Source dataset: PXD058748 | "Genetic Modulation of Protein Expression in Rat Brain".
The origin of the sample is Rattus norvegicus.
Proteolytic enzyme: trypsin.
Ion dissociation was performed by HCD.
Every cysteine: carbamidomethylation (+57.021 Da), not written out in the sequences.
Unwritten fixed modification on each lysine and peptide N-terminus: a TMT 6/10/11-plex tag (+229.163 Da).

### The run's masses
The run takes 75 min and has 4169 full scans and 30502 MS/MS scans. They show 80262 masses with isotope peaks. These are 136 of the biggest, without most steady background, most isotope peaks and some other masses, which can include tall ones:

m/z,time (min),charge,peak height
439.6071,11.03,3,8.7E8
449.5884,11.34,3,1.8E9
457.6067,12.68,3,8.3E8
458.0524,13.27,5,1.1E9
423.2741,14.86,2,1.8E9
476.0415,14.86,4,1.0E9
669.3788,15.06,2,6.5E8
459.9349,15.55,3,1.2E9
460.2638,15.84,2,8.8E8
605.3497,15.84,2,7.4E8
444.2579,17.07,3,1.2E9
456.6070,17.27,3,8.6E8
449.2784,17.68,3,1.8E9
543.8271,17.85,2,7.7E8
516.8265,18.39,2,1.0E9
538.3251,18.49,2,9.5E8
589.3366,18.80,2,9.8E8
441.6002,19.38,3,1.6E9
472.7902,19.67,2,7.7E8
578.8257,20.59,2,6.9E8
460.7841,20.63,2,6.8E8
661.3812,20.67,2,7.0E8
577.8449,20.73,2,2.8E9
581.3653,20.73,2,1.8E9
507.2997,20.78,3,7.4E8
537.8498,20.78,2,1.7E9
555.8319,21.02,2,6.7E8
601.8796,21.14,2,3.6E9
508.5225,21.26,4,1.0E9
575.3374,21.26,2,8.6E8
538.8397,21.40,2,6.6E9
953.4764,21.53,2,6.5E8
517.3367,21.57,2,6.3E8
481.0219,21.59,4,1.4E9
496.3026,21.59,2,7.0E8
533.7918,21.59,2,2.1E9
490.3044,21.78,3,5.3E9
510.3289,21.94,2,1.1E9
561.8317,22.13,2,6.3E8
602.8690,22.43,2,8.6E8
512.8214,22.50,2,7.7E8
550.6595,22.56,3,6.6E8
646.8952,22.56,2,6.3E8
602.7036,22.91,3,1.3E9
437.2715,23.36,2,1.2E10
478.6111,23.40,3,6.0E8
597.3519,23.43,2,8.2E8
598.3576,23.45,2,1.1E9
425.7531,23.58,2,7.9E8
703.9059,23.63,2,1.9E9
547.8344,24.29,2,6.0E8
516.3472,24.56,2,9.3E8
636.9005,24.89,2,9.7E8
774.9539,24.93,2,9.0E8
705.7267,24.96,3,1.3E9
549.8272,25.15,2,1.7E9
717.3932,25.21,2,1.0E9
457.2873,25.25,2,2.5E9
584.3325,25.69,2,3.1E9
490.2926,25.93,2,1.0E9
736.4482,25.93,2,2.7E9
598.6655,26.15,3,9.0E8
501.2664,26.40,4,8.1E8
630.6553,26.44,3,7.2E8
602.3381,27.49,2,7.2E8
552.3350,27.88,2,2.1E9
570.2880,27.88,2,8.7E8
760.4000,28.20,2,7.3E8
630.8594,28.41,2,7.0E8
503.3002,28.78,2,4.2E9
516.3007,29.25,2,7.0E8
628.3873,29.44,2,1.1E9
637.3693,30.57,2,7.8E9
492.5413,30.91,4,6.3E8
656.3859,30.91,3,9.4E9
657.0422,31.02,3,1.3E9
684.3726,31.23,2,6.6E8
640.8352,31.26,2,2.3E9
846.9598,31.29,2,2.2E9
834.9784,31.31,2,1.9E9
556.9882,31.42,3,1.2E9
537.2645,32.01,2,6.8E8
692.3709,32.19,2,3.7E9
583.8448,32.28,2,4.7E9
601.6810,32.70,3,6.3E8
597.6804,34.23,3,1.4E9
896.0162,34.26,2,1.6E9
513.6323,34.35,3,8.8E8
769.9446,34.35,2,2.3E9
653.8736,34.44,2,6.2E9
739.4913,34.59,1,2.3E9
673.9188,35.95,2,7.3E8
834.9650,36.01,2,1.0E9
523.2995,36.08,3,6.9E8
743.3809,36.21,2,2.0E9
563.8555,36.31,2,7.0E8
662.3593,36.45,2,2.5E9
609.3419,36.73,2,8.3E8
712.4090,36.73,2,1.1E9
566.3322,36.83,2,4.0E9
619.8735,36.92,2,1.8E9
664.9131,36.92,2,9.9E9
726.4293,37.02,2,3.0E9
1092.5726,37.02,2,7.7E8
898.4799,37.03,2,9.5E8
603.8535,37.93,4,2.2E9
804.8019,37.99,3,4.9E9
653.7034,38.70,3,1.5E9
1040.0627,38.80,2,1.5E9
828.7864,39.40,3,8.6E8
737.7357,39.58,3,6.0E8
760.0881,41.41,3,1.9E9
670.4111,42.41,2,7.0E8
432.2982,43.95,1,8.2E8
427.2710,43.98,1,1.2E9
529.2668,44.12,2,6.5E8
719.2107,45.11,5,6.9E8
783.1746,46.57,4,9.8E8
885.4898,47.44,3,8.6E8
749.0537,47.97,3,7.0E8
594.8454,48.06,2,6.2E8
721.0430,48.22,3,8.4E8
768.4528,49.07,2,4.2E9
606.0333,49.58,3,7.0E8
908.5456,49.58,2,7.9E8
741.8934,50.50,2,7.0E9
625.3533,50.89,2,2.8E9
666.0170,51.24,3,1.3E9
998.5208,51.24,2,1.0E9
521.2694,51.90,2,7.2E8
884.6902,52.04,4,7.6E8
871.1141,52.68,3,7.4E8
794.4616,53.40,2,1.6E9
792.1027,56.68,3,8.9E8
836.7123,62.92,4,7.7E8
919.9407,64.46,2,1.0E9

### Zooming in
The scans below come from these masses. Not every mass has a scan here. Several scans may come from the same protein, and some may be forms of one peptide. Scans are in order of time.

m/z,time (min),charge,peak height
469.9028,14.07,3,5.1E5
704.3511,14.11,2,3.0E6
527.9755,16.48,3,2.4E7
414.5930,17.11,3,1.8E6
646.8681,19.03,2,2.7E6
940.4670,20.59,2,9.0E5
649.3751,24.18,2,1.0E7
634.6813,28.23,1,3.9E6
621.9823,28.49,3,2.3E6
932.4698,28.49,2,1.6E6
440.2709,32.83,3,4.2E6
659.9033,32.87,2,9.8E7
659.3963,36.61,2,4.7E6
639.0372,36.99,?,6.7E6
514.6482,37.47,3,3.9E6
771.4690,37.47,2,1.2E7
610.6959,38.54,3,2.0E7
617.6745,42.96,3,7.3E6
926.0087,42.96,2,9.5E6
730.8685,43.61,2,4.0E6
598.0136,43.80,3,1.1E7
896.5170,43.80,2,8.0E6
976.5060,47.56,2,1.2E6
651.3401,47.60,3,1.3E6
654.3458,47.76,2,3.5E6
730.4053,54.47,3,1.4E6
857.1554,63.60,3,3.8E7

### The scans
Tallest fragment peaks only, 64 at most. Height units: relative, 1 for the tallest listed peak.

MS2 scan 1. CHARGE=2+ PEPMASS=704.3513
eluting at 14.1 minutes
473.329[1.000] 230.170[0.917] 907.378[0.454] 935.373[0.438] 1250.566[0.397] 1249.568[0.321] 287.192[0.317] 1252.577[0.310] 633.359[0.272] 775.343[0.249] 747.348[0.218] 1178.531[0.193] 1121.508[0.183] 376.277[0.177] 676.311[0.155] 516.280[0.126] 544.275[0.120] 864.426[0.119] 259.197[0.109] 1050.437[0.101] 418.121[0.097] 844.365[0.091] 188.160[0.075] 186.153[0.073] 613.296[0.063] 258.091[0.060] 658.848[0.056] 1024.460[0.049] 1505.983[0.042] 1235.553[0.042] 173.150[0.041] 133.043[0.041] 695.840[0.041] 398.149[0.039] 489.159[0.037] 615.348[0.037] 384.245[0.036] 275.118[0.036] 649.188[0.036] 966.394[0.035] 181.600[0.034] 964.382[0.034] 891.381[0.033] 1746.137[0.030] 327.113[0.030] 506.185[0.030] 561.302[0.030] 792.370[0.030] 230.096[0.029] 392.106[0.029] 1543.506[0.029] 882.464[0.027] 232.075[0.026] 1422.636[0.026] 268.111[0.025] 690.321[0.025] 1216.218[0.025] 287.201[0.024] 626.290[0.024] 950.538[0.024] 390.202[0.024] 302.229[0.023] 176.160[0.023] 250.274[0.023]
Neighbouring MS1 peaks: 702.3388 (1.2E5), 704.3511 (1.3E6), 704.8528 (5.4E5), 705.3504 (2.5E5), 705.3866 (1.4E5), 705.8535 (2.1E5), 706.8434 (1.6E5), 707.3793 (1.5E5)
Identified fragments: y1 +K at 376.277; y2 +P at 473.329; y3 +C at 633.359; y5 +CA at 864.426; y6 +C at 1024.460; y7 +P at 1121.508; b1 +G at 287.192; b2 +P at 384.245; b3 +C at 544.275; b5 +CA at 775.343; b6 +C at 935.373; y3-H2O at 615.348; a1 at 259.197; a3 at 516.280; a5 at 747.348; a6 at 907.378; prec-NH3^2 at 695.840; PC-CO internal at 230.096; CA internal at 232.075; PC internal at 258.091; CCA internal at 392.106; PCC internal at 418.121; PCCA internal at 489.159; PCCAC internal at 649.188; immonium C(cam) at 133.043; whole tag at 230.170
Call: GPCCACPK
Assignment confidence: almost certain
From: Insulin-like growth factor 1 receptor (Igf1r, P24062)

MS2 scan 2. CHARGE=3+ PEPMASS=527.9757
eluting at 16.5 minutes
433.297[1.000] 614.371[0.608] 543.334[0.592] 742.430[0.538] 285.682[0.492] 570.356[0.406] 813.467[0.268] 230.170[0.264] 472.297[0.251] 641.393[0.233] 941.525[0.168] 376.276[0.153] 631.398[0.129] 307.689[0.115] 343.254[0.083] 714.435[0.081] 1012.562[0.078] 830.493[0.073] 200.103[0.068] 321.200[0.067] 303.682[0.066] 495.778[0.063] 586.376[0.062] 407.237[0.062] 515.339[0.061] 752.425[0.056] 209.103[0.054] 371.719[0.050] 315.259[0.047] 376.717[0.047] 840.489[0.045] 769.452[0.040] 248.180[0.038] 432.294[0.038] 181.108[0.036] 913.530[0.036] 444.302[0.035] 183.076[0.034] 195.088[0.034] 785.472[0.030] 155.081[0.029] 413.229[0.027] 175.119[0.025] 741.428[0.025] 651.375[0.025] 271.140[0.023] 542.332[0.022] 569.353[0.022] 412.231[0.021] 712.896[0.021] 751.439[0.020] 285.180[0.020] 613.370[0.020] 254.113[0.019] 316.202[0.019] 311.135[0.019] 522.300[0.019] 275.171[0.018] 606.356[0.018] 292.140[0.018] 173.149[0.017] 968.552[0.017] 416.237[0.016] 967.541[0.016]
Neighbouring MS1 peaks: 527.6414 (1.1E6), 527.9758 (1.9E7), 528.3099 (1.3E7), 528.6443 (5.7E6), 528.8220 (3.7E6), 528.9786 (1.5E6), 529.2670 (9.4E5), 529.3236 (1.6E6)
Identified fragments: y1 +K at 376.276; y2 +G at 433.297; y3 +H at 570.356; y3^2 at 285.682; y4 +A at 641.393; y4^2 at 321.200; y5 +Q at 769.452; y6 +A at 840.489; y7 +Q at 968.552; b1 +L at 343.254; b2 +E at 472.297; b3 +A at 543.334; b4 +A at 614.371; b5 +Q at 742.430; b6 +A at 813.467; b7 +Q at 941.525; b8 +A at 1012.562; y5-NH3 at 752.425; y5-NH3^2 at 376.717; y6-NH3^2 at 412.231; a1 at 315.259; a2 at 444.302; a3 at 515.339; a4 at 586.376; a5 at 714.435; a6 at 785.472; a7 at 913.530; prec-NH3^3 at 522.300; AH-CO internal at 181.108; HG internal at 195.088; AQ internal at 200.103; AH internal at 209.103; AAQ internal at 271.140; whole tag at 230.170
Call: LEAAQAQAHGK
Assignment confidence: almost certain
From: Rho guanine nucleotide exchange factor 33 (Arhgef33, A0ABK0L5X8)

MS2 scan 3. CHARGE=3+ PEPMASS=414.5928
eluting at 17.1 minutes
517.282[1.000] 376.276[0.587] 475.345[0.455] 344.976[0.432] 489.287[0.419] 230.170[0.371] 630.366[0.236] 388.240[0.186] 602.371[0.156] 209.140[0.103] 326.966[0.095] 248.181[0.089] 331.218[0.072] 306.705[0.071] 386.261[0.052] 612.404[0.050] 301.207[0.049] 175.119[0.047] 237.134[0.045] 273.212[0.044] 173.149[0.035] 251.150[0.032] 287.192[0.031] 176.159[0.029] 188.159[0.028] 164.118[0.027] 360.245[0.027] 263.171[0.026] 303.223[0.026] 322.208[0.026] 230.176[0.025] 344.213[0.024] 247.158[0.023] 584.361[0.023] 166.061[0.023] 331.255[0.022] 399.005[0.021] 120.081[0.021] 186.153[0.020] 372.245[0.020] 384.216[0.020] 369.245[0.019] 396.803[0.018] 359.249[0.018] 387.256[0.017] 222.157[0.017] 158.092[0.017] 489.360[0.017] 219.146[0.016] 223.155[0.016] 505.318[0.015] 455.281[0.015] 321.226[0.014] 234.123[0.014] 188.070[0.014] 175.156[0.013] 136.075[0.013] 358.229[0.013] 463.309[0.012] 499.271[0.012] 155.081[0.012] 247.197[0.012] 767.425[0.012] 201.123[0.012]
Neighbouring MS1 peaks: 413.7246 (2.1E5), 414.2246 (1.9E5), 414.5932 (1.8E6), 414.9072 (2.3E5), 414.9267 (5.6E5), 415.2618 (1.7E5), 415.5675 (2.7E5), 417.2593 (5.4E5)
Identified fragments: y1 +K at 376.276; y2 +V at 475.345; y3 +H at 612.404; y3^2 at 306.705; b1 +T at 331.218; b2 +G at 388.240; b3 +E at 517.282; b4 +I at 630.366; b5 +H at 767.425; b5^2 at 384.216; y1-NH3 at 359.249; b3-H2O at 499.271; a1 at 303.223; a2 at 360.245; a3 at 489.287; a4 at 602.371; HV-CO internal at 209.140; IH-CO internal at 223.155; HV internal at 237.134; IH internal at 251.150; whole tag at 230.170
Call: TGEIHVK
Assignment confidence: almost certain
From: C3H1-type domain-containing protein (Zc3h11a, A0ABK0LL44)

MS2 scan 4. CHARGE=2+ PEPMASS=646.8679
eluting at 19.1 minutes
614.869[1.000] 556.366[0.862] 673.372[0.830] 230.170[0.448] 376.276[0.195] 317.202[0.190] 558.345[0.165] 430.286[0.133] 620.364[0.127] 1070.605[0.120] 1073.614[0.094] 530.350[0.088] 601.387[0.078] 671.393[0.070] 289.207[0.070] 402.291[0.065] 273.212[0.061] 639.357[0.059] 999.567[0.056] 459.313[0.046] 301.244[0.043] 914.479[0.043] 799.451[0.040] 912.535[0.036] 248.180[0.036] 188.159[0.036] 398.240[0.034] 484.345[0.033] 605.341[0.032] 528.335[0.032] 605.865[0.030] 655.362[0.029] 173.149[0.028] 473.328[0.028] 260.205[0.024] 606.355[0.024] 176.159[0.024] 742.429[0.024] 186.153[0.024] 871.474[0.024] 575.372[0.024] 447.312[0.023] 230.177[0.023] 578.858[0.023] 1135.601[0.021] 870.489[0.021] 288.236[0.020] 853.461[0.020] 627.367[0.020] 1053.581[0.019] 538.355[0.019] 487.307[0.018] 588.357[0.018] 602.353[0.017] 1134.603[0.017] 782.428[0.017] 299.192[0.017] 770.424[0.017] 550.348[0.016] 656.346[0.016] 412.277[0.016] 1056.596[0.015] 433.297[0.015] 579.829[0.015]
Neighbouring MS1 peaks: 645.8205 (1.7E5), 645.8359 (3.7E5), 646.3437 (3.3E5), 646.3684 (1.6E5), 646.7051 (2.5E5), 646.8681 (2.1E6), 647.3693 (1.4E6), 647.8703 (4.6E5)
Identified fragments: y1 +K at 376.276; y3 +PM(ox) at 620.364; b1 +S at 317.202; b2 +L at 430.286; b3 +Q at 558.345; b4 +D at 673.372; b5 +P at 770.424; y2-CH4SO at 459.313; y3-CH4SO at 556.366; y3-H2O at 602.353; y4-CH4SO at 671.393; y5-CH4SO at 799.451; y6-CH4SO at 912.535; b2-H2O at 412.277; b4-H2O at 655.362; b4-NH3 at 656.346; b6-CH4SO at 853.461; a1 at 289.207; a2 at 402.291; a3 at 530.350; a5 at 742.429; prec-CH4SO^2 at 614.869; whole tag at 230.170
Call: SLQDPM(ox)K
Assignment confidence: almost certain
From: Islet cell autoantigen 1 (Ica1, Q63054)

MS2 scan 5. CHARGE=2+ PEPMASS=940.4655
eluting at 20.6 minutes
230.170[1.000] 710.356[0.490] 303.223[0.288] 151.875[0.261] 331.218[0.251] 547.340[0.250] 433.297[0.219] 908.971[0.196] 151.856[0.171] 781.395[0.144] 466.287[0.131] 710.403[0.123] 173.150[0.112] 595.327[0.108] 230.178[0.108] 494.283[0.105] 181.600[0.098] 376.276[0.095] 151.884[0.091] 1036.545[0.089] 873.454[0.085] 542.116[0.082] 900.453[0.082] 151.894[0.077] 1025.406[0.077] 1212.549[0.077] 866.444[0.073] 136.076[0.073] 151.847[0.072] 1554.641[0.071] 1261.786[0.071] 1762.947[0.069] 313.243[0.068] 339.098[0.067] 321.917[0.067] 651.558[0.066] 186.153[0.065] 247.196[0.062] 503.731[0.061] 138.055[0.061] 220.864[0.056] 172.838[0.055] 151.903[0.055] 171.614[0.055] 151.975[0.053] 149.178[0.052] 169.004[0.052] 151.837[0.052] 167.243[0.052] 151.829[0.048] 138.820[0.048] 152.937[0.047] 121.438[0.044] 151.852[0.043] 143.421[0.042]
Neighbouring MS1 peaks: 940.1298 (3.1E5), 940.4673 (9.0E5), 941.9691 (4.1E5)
Identified fragments: y1 +K at 376.276; y2 +G at 433.297; y3 +N at 547.340; y4 +Y at 710.403; b1 +T at 331.218; b2 +Y at 494.283; b3 +T at 595.327; b4 +D at 710.356; b5 +A at 781.395; a1 at 303.223; a2 at 466.287; immonium Y at 136.076; whole tag at 230.170
Call: TYTDAM(ox)QNYNGK
Assignment confidence: almost certain
From: Tetraspanin (Tspan7, A0A9K3Y7X8)

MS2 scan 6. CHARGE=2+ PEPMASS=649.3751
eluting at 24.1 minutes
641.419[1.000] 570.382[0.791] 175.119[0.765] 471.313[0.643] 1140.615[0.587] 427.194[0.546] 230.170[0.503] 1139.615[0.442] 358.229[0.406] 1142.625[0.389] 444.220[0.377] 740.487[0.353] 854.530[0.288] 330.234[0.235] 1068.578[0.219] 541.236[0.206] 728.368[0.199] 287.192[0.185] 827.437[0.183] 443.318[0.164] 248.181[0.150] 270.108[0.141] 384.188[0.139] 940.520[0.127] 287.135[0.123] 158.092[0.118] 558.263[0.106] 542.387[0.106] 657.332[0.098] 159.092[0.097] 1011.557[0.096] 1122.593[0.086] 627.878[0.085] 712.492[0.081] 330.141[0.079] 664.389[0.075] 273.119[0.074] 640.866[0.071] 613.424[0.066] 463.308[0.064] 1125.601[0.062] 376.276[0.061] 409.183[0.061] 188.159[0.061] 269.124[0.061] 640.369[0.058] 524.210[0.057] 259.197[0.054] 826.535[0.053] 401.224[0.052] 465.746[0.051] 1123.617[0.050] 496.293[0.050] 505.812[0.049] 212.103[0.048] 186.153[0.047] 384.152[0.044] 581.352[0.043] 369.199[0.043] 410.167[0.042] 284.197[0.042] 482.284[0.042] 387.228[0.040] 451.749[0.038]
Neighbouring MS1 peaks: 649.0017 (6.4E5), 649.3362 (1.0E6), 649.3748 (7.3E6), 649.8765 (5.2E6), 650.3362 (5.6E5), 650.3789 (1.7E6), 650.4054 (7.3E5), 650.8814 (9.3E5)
Identified fragments: y1 +R at 175.119; y4 +PGD at 444.220; y5 +N at 558.263; y6 +V at 657.332; y7 +A at 728.368; y8 +V at 827.437; y9 +L at 940.520; y10 +A at 1011.557; b1 +G at 287.192; b2 +A at 358.229; b3 +L at 471.313; b4 +V at 570.382; b5 +A at 641.419; b6 +V at 740.487; b7 +N at 854.530; y1-NH3 at 158.092; y2-NH3 at 273.119; y3-NH3 at 330.141; y4-NH3 at 427.194; y5-NH3 at 541.236; a1 at 259.197; a2 at 330.234; a3 at 443.318; a4 at 542.387; a5 at 613.424; a6 at 712.492; a7 at 826.535; prec-H2O^2 at 640.369; prec-NH3^2 at 640.866; NP internal at 212.103; NPG internal at 269.124; PGD internal at 270.108; ALV internal at 284.197; NPGD internal at 384.152; whole tag at 230.170
Call: GALVAVNPGDR
Assignment confidence: almost certain
From: Thiopurine S-methyltransferase (Tpmt, Q9Z0T0)

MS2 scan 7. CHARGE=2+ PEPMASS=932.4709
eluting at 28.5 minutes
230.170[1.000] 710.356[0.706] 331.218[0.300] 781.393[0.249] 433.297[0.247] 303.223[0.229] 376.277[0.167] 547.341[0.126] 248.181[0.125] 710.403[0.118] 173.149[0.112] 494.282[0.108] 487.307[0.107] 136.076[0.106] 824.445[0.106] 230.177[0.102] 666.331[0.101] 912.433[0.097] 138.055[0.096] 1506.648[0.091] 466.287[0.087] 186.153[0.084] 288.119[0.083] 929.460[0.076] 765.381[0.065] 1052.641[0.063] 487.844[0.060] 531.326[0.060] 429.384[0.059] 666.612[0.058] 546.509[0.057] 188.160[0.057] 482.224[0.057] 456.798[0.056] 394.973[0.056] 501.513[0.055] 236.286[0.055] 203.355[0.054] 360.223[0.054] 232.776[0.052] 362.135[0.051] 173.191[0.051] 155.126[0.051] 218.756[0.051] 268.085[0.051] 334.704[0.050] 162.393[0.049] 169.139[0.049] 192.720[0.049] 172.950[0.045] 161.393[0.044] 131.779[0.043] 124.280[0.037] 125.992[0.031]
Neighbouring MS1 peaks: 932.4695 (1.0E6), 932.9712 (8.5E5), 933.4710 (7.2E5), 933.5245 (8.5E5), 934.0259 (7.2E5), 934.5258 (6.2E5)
Compared with scan 5, the neutral mass is about 15.99 Da lighter. The peaks in common include scan 5's b1, b2, b4, b5, y1, y2, y3 and y4.
Identified fragments: y1 +K at 376.277; y2 +G at 433.297; y3 +N at 547.341; y4 +Y at 710.403; y5 +N at 824.445; b1 +T at 331.218; b2 +Y at 494.282; b4 +TD at 710.356; b5 +A at 781.393; b6 +M at 912.433; a1 at 303.223; a2 at 466.287; TDA internal at 288.119; immonium Y at 136.076; whole tag at 230.170
Call: TYTDAMQNYNGK
Assignment confidence: almost certain
From: Tetraspanin (Tspan7, A0A9K3Y7X8)

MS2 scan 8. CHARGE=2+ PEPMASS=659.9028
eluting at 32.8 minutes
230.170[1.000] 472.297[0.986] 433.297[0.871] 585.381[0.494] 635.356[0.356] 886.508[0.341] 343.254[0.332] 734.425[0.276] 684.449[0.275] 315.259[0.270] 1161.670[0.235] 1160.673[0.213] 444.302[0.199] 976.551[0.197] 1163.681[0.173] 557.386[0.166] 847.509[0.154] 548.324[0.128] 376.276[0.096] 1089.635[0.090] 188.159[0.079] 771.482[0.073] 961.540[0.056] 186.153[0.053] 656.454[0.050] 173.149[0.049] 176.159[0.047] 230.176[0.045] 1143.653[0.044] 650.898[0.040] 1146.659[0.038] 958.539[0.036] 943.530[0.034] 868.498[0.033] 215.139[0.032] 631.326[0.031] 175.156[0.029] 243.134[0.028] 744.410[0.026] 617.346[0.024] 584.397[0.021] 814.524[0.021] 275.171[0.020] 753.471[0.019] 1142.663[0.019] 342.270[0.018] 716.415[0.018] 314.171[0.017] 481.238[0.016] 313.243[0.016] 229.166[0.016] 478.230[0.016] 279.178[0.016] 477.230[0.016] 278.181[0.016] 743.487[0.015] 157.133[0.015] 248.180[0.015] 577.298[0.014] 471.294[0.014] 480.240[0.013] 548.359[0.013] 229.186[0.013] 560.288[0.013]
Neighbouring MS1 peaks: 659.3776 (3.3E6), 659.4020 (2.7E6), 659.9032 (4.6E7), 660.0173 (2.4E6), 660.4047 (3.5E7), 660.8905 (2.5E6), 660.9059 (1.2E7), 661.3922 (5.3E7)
Identified fragments: y1 +K at 376.276; y2 +G at 433.297; y3 +D at 548.324; y4 +S at 635.356; y5 +V at 734.425; y6 +I at 847.509; y7 +E at 976.551; b1 +L at 343.254; b2 +E at 472.297; b3 +I at 585.381; b4 +V at 684.449; b5 +S at 771.482; b6 +D at 886.508; b7 +G at 943.530; y4-H2O at 617.346; y5-H2O at 716.415; y7-H2O at 958.539; b5-H2O at 753.471; b6-H2O at 868.498; a1 at 315.259; a2 at 444.302; a3 at 557.386; a4 at 656.454; a5 at 743.487; prec-H2O^2 at 650.898; EI-CO internal at 215.139; EI internal at 243.134; whole tag at 230.170
Call: LEIVSDGK
Assignment confidence: almost certain
From: Glutamate receptor 1 (Gria1, P19490)

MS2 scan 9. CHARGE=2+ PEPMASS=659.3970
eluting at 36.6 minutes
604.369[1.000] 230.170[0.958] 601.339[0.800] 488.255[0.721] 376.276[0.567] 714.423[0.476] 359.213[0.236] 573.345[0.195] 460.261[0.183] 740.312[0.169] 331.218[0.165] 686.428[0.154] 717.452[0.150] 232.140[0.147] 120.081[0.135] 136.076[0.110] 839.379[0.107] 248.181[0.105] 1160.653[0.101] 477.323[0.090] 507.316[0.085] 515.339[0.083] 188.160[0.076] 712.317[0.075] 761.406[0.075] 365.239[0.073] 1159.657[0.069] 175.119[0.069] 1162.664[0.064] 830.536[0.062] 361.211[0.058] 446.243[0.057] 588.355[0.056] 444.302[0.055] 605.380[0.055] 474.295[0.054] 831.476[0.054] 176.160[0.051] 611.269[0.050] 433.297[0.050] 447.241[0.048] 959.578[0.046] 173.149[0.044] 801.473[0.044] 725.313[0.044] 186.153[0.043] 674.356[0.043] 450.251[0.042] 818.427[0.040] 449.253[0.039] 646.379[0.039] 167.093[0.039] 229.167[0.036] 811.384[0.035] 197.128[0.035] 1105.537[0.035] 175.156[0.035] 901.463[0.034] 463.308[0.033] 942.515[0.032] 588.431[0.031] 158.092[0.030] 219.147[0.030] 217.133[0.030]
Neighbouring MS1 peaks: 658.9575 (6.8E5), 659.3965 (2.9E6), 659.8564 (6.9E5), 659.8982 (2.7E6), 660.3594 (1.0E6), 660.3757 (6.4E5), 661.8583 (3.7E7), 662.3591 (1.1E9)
Identified fragments: y1 +K at 376.276; y2 +M at 507.316; y3 +P at 604.369; y4 +L at 717.452; y5 +L at 830.536; y6 +E at 959.578; b1 +E at 359.213; b2 +E at 488.255; b3 +L at 601.339; b4 +L at 714.423; b6 +PM at 942.515; a1 at 331.218; a2 at 460.261; a3 at 573.345; a4 at 686.428; whole tag at 230.170
Call: EELLPMK
Assignment confidence: almost certain
From: Complement C2 (Q7TP05)

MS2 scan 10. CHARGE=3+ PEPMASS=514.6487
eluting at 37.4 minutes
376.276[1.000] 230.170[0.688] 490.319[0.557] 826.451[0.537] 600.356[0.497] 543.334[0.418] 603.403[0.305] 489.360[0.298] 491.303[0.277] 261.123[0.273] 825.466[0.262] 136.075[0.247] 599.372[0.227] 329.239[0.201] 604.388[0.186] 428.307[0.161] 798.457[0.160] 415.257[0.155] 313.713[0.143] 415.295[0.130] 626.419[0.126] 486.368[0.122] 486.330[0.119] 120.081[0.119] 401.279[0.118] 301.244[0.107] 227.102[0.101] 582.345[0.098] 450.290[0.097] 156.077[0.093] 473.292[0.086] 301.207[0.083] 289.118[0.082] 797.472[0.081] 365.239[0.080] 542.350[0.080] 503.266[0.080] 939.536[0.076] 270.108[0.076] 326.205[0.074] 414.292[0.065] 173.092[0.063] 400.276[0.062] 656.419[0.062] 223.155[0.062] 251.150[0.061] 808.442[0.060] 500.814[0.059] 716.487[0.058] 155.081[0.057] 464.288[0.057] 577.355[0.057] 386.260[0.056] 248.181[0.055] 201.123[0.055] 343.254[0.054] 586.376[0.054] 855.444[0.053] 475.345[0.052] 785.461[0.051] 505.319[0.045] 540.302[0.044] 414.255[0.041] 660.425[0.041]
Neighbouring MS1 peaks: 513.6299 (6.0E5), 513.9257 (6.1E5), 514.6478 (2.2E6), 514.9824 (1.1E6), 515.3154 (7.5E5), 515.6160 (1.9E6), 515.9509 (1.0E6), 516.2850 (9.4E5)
Identified fragments: y1 +K at 376.276; y2 +I at 489.360; y3 +N at 603.403; y4 +G at 660.425; b1 +A at 301.207; b2 +L at 414.292; b3 +E at 543.334; b4 +L at 656.419; b5 +E at 785.461; b7 +PG at 939.536; y3-NH3 at 586.376; y7-H2O^2 at 491.303; whole tag at 230.170
Call: ALELEPGNIK
Assignment confidence: almost certain
From: Sperm-associated antigen 1 (Spag1, Q5U2X2)

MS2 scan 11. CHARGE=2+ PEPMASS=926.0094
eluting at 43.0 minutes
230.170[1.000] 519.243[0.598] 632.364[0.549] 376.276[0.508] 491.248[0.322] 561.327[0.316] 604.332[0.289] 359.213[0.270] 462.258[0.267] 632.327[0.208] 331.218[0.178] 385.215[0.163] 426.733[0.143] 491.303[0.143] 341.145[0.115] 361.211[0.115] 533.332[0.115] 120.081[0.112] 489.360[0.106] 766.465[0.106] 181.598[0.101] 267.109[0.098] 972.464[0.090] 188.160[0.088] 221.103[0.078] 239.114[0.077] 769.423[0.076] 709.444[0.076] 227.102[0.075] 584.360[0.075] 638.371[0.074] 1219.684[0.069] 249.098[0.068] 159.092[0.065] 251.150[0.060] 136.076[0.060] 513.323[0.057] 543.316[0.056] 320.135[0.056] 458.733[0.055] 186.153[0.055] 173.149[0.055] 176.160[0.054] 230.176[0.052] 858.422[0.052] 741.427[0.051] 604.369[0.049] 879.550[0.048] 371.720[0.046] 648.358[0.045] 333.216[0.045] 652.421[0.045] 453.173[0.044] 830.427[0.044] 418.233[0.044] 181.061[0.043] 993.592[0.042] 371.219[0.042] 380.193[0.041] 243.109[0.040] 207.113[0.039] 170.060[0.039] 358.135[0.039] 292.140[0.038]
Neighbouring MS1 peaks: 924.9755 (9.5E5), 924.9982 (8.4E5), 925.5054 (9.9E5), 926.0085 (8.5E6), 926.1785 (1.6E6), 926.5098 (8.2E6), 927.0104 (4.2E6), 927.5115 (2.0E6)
Identified fragments: y1 +K at 376.276; y2 +I at 489.360; y3 +Y at 652.421; y4 +G at 709.444; y5 +G at 766.465; y6 +L at 879.550; y7 +N at 993.592; y9 +PE at 1219.684; b1 +E at 359.213; b2 +C at 519.243; b3 +L at 632.327; b5 +PE at 858.422; b6 +N at 972.464; a1 at 331.218; a2 at 491.248; a3 at 604.332; a5 at 830.427; PEN internal at 341.145; immonium Y at 136.076; whole tag at 230.170
Call: ECLPENLGGYIK
Assignment confidence: almost certain
From: Tyrosine-protein phosphatase non-receptor type 9 (Ptpn9, Q641Z2)

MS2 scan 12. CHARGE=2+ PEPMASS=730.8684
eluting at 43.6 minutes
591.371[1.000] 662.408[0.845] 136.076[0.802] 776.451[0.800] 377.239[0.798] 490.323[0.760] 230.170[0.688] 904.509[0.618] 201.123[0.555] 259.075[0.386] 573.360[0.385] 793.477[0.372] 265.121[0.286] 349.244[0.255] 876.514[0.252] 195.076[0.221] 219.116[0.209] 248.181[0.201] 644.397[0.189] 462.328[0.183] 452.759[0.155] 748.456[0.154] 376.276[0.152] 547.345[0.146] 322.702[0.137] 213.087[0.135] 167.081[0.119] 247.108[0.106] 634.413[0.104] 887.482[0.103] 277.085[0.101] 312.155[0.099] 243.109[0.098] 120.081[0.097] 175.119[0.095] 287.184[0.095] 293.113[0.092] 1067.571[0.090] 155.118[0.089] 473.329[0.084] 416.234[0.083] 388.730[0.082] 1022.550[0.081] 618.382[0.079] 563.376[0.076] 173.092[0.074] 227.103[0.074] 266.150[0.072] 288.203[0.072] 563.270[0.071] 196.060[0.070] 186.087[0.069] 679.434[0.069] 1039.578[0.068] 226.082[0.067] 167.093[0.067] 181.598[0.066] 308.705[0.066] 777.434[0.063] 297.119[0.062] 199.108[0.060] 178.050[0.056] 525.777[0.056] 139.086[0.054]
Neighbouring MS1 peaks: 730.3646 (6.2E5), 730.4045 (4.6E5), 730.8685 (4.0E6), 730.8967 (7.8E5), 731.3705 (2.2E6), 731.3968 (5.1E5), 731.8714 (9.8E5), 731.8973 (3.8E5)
Identified fragments: y2 +M(ox)V at 265.121; b1 +F at 377.239; b2 +I at 490.323; b3 +T at 591.371; b4 +A at 662.408; b5 +N at 776.451; b6 +Q at 904.509; b7 +Y at 1067.571; y2-CH4SO at 201.123; b3-H2O at 573.360; b4-H2O at 644.397; b6-NH3 at 887.482; a1 at 349.244; a2 at 462.328; a3 at 563.376; a4 at 634.413; a5 at 748.456; a6 at 876.514; a7 at 1039.578; TA internal at 173.092; AN internal at 186.087; NQ internal at 243.109; EM(ox)-H2O internal at 259.075; EM(ox) internal at 277.085; YE internal at 293.113; immonium F at 120.081; immonium Y at 136.076; whole tag at 230.170
Call: FITANQYEM(ox)V
Assignment confidence: almost certain
From: Tetraspanin (Tspan7, A0A9K3Y7X8)

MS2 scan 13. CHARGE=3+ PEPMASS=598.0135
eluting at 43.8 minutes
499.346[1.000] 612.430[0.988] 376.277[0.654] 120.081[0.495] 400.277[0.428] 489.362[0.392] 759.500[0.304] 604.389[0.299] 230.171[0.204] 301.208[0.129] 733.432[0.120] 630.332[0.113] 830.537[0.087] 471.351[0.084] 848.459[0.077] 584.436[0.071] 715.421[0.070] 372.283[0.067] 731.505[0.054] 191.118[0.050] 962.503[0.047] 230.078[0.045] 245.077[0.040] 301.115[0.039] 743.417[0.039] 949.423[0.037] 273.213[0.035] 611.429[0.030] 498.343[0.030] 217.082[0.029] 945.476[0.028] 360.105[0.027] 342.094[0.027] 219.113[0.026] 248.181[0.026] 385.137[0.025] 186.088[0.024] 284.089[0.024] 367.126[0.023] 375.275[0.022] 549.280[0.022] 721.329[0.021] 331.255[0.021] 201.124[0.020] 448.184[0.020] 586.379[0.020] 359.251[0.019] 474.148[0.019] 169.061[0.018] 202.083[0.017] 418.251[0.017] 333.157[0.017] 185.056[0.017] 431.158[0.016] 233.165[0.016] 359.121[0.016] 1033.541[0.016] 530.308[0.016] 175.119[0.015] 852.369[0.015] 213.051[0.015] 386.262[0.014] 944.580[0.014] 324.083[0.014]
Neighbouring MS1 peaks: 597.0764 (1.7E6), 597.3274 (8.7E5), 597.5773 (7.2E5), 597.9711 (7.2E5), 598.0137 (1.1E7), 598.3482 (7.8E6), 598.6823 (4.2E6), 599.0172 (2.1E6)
Identified fragments: y1 +K at 376.277; y2 +I at 489.362; y3 +D at 604.389; y4 +E at 733.432; y5 +D at 848.459; y6 +N at 962.503; y7 +A at 1033.541; b1 +A at 301.208; b2 +V at 400.277; b3 +V at 499.346; b4 +I at 612.430; b5 +F at 759.500; b6 +A at 830.537; b7 +N at 944.580; y1-NH3 at 359.251; y3-H2O at 586.379; y4-H2O at 715.421; y6-NH3 at 945.476; a1 at 273.213; a2 at 372.283; a3 at 471.351; a4 at 584.436; a5 at 731.505; AN internal at 186.088; FA-CO internal at 191.118; ND-CO internal at 202.083; DE-CO internal at 217.082; FA internal at 219.113; ND internal at 230.078; DE internal at 245.077; AND internal at 301.115; FAN internal at 333.157; DED-H2O internal at 342.094; NDE internal at 359.121; DED internal at 360.105; FAND internal at 448.184; NDED internal at 474.148; immonium F at 120.081; whole tag at 230.171
Call: AVVIFANDEDIK
Assignment confidence: almost certain
From: Metabotropic glutamate receptor 7 (Grm7, P35400)

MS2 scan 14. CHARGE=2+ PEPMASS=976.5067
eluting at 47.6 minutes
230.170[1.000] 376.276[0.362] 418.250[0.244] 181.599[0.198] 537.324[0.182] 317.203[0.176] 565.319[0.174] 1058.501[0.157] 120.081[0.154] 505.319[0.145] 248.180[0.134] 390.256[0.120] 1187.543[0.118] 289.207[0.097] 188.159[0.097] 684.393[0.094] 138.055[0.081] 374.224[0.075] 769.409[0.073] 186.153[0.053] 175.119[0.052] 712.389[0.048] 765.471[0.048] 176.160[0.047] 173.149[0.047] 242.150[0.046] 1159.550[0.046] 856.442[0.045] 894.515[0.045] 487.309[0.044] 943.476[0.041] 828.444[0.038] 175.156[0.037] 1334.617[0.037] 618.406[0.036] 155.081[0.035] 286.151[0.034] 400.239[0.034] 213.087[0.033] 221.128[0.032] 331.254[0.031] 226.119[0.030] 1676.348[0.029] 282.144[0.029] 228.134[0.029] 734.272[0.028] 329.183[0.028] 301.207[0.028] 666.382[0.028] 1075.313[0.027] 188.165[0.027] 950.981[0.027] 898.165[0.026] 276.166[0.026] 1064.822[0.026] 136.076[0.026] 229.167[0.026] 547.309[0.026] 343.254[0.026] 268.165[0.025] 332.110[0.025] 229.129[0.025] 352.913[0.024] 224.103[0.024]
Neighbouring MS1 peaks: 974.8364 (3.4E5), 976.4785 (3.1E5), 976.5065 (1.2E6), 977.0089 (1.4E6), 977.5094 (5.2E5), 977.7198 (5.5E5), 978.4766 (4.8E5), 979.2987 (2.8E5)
Identified fragments: y1 +K at 376.276; y2 +E at 505.319; y3 +I at 618.406; y4 +F at 765.471; y5 +E at 894.515; b1 +S at 317.203; b2 +T at 418.250; b3 +F at 565.319; b4 +F at 712.389; b5 +G at 769.409; b6 +S at 856.442; b7 +S at 943.476; b8 +D at 1058.501; b9 +E at 1187.543; b10 +F at 1334.617; y2-H2O at 487.309; b2-H2O at 400.239; b3-H2O at 547.309; a1 at 289.207; a2 at 390.256; a3 at 537.324; a4 at 684.393; a6 at 828.444; a9 at 1159.550; SDE internal at 332.110; immonium F at 120.081; whole tag at 230.170
Call: STFFGSSDEFIEK
Assignment confidence: almost certain
From: RCG34411, isoform CRA_a (Snx11, A6HIG1)

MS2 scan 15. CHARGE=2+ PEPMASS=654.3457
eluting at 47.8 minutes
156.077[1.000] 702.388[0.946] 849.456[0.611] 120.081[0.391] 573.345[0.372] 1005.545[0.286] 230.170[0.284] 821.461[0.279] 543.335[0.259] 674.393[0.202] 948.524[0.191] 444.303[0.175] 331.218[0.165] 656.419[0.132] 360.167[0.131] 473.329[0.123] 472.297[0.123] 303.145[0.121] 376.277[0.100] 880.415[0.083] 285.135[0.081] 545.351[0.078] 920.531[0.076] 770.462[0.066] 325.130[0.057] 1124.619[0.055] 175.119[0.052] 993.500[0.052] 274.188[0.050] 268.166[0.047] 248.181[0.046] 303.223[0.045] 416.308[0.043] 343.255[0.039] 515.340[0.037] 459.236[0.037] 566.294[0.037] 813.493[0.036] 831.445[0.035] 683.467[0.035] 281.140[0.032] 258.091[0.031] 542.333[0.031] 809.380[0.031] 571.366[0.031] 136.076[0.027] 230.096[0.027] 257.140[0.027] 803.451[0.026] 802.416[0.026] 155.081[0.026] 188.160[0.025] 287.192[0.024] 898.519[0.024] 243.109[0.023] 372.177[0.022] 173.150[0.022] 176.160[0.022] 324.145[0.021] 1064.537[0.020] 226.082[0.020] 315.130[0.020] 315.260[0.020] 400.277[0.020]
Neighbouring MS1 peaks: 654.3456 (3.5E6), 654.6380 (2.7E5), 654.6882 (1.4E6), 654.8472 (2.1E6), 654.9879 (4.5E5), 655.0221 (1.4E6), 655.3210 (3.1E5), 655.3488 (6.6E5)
Identified fragments: y1 +H at 156.077; y2 +F at 303.145; y3 +G at 360.167; y4 +V at 459.236; b1 +T at 331.218; b2 +L at 444.303; b3 +E at 573.345; b4 +E at 702.388; b5 +F at 849.456; b6 +V at 948.524; b7 +G at 1005.545; y2-H2O at 285.135; b5-H2O at 831.445; a1 at 303.223; a2 at 416.308; a3 at 545.351; a4 at 674.393; a5 at 821.461; a6 at 920.531; LEE internal at 372.177; immonium F at 120.081; whole tag at 230.170
Call: TLEEFVGFH
Assignment confidence: almost certain
From: Protein fem-1 homolog B (Fem1b, P0C6P7)

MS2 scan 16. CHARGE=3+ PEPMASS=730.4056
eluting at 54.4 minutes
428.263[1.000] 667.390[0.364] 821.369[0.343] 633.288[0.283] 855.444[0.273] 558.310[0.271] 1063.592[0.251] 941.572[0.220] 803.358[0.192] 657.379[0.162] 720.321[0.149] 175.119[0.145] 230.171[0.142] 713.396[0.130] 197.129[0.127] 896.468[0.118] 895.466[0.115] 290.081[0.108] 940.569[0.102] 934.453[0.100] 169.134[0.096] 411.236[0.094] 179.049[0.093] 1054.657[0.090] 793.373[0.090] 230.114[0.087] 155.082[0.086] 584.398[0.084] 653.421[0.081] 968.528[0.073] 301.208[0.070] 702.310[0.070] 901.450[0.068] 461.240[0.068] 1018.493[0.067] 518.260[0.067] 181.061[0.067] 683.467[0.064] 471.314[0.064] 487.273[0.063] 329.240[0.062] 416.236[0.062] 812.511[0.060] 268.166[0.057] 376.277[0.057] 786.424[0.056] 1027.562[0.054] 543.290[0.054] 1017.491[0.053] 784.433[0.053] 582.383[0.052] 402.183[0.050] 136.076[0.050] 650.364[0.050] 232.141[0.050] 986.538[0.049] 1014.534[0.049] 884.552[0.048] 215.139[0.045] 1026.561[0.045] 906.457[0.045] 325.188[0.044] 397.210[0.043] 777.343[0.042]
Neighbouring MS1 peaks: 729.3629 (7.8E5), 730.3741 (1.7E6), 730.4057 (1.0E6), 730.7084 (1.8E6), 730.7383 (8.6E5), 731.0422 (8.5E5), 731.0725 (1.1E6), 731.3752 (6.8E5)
Identified fragments: y1 +R at 175.119; b1 +V at 329.240; b4 +PVG at 582.383; b5 +A at 653.421; immonium Y at 136.076; whole tag at 230.171
Call: VPVGAESQVLLTYEEVAR
Assignment confidence: about even
From: MAGUK p55 subfamily member 3 (Mpp3, O88954), if the peptide is right

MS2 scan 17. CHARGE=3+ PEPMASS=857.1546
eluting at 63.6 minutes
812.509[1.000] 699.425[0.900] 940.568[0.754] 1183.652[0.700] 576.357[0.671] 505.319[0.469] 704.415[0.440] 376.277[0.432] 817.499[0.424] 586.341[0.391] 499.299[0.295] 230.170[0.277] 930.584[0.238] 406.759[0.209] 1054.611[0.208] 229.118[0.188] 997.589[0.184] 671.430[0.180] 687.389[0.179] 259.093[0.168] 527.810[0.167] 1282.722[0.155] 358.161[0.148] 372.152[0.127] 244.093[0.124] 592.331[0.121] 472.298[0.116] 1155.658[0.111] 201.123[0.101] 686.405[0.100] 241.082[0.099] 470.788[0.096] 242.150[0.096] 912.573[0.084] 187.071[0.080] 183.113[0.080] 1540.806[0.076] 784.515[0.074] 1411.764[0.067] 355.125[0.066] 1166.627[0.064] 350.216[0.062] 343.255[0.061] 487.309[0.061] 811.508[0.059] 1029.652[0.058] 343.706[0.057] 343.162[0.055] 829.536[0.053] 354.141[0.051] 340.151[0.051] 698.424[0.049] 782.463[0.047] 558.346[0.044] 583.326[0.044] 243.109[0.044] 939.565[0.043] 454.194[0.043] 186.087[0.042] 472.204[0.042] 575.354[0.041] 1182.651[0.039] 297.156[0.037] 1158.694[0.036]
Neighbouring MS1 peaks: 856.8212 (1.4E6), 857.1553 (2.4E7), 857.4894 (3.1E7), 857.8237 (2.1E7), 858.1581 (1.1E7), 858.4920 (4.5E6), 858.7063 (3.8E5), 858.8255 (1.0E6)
Identified fragments: y1 +K at 376.277; y2 +E at 505.319; y3 +A at 576.357; y4 +Q at 704.415; y5 +L at 817.499; y6 +I at 930.584; y7 +V at 1029.652; y8 +E at 1158.694; b1 +L at 343.255; b2 +E at 472.298; b3 +N at 586.341; b4 +L at 699.425; b5 +L at 812.509; b6 +Q at 940.568; b7 +G at 997.589; b8 +G at 1054.611; b9 +E at 1183.652; b10 +V at 1282.722; b11 +E at 1411.764; b12 +E at 1540.806; y2-H2O at 487.309; y4-H2O at 686.405; y4-NH3 at 687.389; y4-H2O^2 at 343.706; y6-H2O at 912.573; b9-NH3 at 1166.627; a3 at 558.346; a4 at 671.430; a5 at 784.515; a9 at 1155.658; QG internal at 186.087; GE internal at 187.071; EV-CO internal at 201.123; EV internal at 229.118; EE-H2O internal at 241.082; LQ internal at 242.150; QGG internal at 243.109; EN internal at 244.093; EE internal at 259.093; EVE-H2O internal at 340.151; GGEV internal at 343.162; EVE internal at 358.161; QGGE internal at 372.152; whole tag at 230.170
Call: LENLLQGGEVEEVILQAEK
Assignment confidence: almost certain
From: NADH dehydrogenase [ubiquinone] 1 alpha subcomplex subunit 5 (Ndufa5, Q63362)

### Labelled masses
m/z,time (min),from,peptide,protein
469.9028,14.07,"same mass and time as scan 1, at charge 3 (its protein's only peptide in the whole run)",GPCCACPK,Igf1r (rests on one peptide)
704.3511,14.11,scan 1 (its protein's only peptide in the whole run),GPCCACPK,Igf1r (rests on one peptide)
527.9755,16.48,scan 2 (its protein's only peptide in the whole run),LEAAQAQAHGK,Arhgef33 (rests on one peptide)
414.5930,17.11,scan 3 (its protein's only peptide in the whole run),TGEIHVK,Zc3h11a (rests on one peptide)
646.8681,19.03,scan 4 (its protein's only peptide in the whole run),SLQDPM(ox)K,Ica1 (rests on one peptide)
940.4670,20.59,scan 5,TYTDAM(ox)QNYNGK,Tspan7
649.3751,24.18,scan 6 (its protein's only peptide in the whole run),GALVAVNPGDR,Tpmt (rests on one peptide)
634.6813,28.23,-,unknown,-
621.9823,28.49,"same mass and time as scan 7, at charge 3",TYTDAMQNYNGK,Tspan7
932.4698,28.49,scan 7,TYTDAMQNYNGK,Tspan7
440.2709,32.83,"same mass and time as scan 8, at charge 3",LEIVSDGK,Gria1
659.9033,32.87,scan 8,LEIVSDGK,Gria1
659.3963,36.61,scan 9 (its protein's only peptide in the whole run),EELLPMK,Complement C2 (Q7TP05) (rests on one peptide)
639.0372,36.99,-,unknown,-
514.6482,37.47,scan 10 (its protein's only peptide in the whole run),ALELEPGNIK,Spag1 (rests on one peptide)
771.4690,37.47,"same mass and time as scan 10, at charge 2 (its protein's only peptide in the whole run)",ALELEPGNIK,Spag1 (rests on one peptide)
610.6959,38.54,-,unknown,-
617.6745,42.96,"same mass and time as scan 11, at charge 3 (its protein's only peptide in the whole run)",ECLPENLGGYIK,Ptpn9 (rests on one peptide)
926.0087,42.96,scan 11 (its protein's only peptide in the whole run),ECLPENLGGYIK,Ptpn9 (rests on one peptide)
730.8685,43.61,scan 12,FITANQYEM(ox)V,Tspan7
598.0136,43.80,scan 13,AVVIFANDEDIK,Grm7
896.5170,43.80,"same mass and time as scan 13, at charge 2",AVVIFANDEDIK,Grm7
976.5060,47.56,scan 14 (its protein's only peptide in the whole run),STFFGSSDEFIEK,Snx11 (rests on one peptide)
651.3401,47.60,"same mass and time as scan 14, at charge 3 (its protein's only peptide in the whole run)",STFFGSSDEFIEK,Snx11 (rests on one peptide)
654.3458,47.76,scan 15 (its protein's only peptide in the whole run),TLEEFVGFH,Fem1b (rests on one peptide)
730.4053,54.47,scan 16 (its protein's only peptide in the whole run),VPVGAESQVLLTYEEVAR (uncertain),"Mpp3, if the peptide is right (rests on one peptide)"
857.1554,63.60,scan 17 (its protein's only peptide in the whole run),LENLLQGGEVEEVILQAEK,Ndufa5 (rests on one peptide)

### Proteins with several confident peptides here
- Scans 5, 7 and 12: 2 peptides of Tetraspanin (Tspan7, A0A9K3Y7X8). These scans cover residues 123-134 and 240-249 of its 249 residues.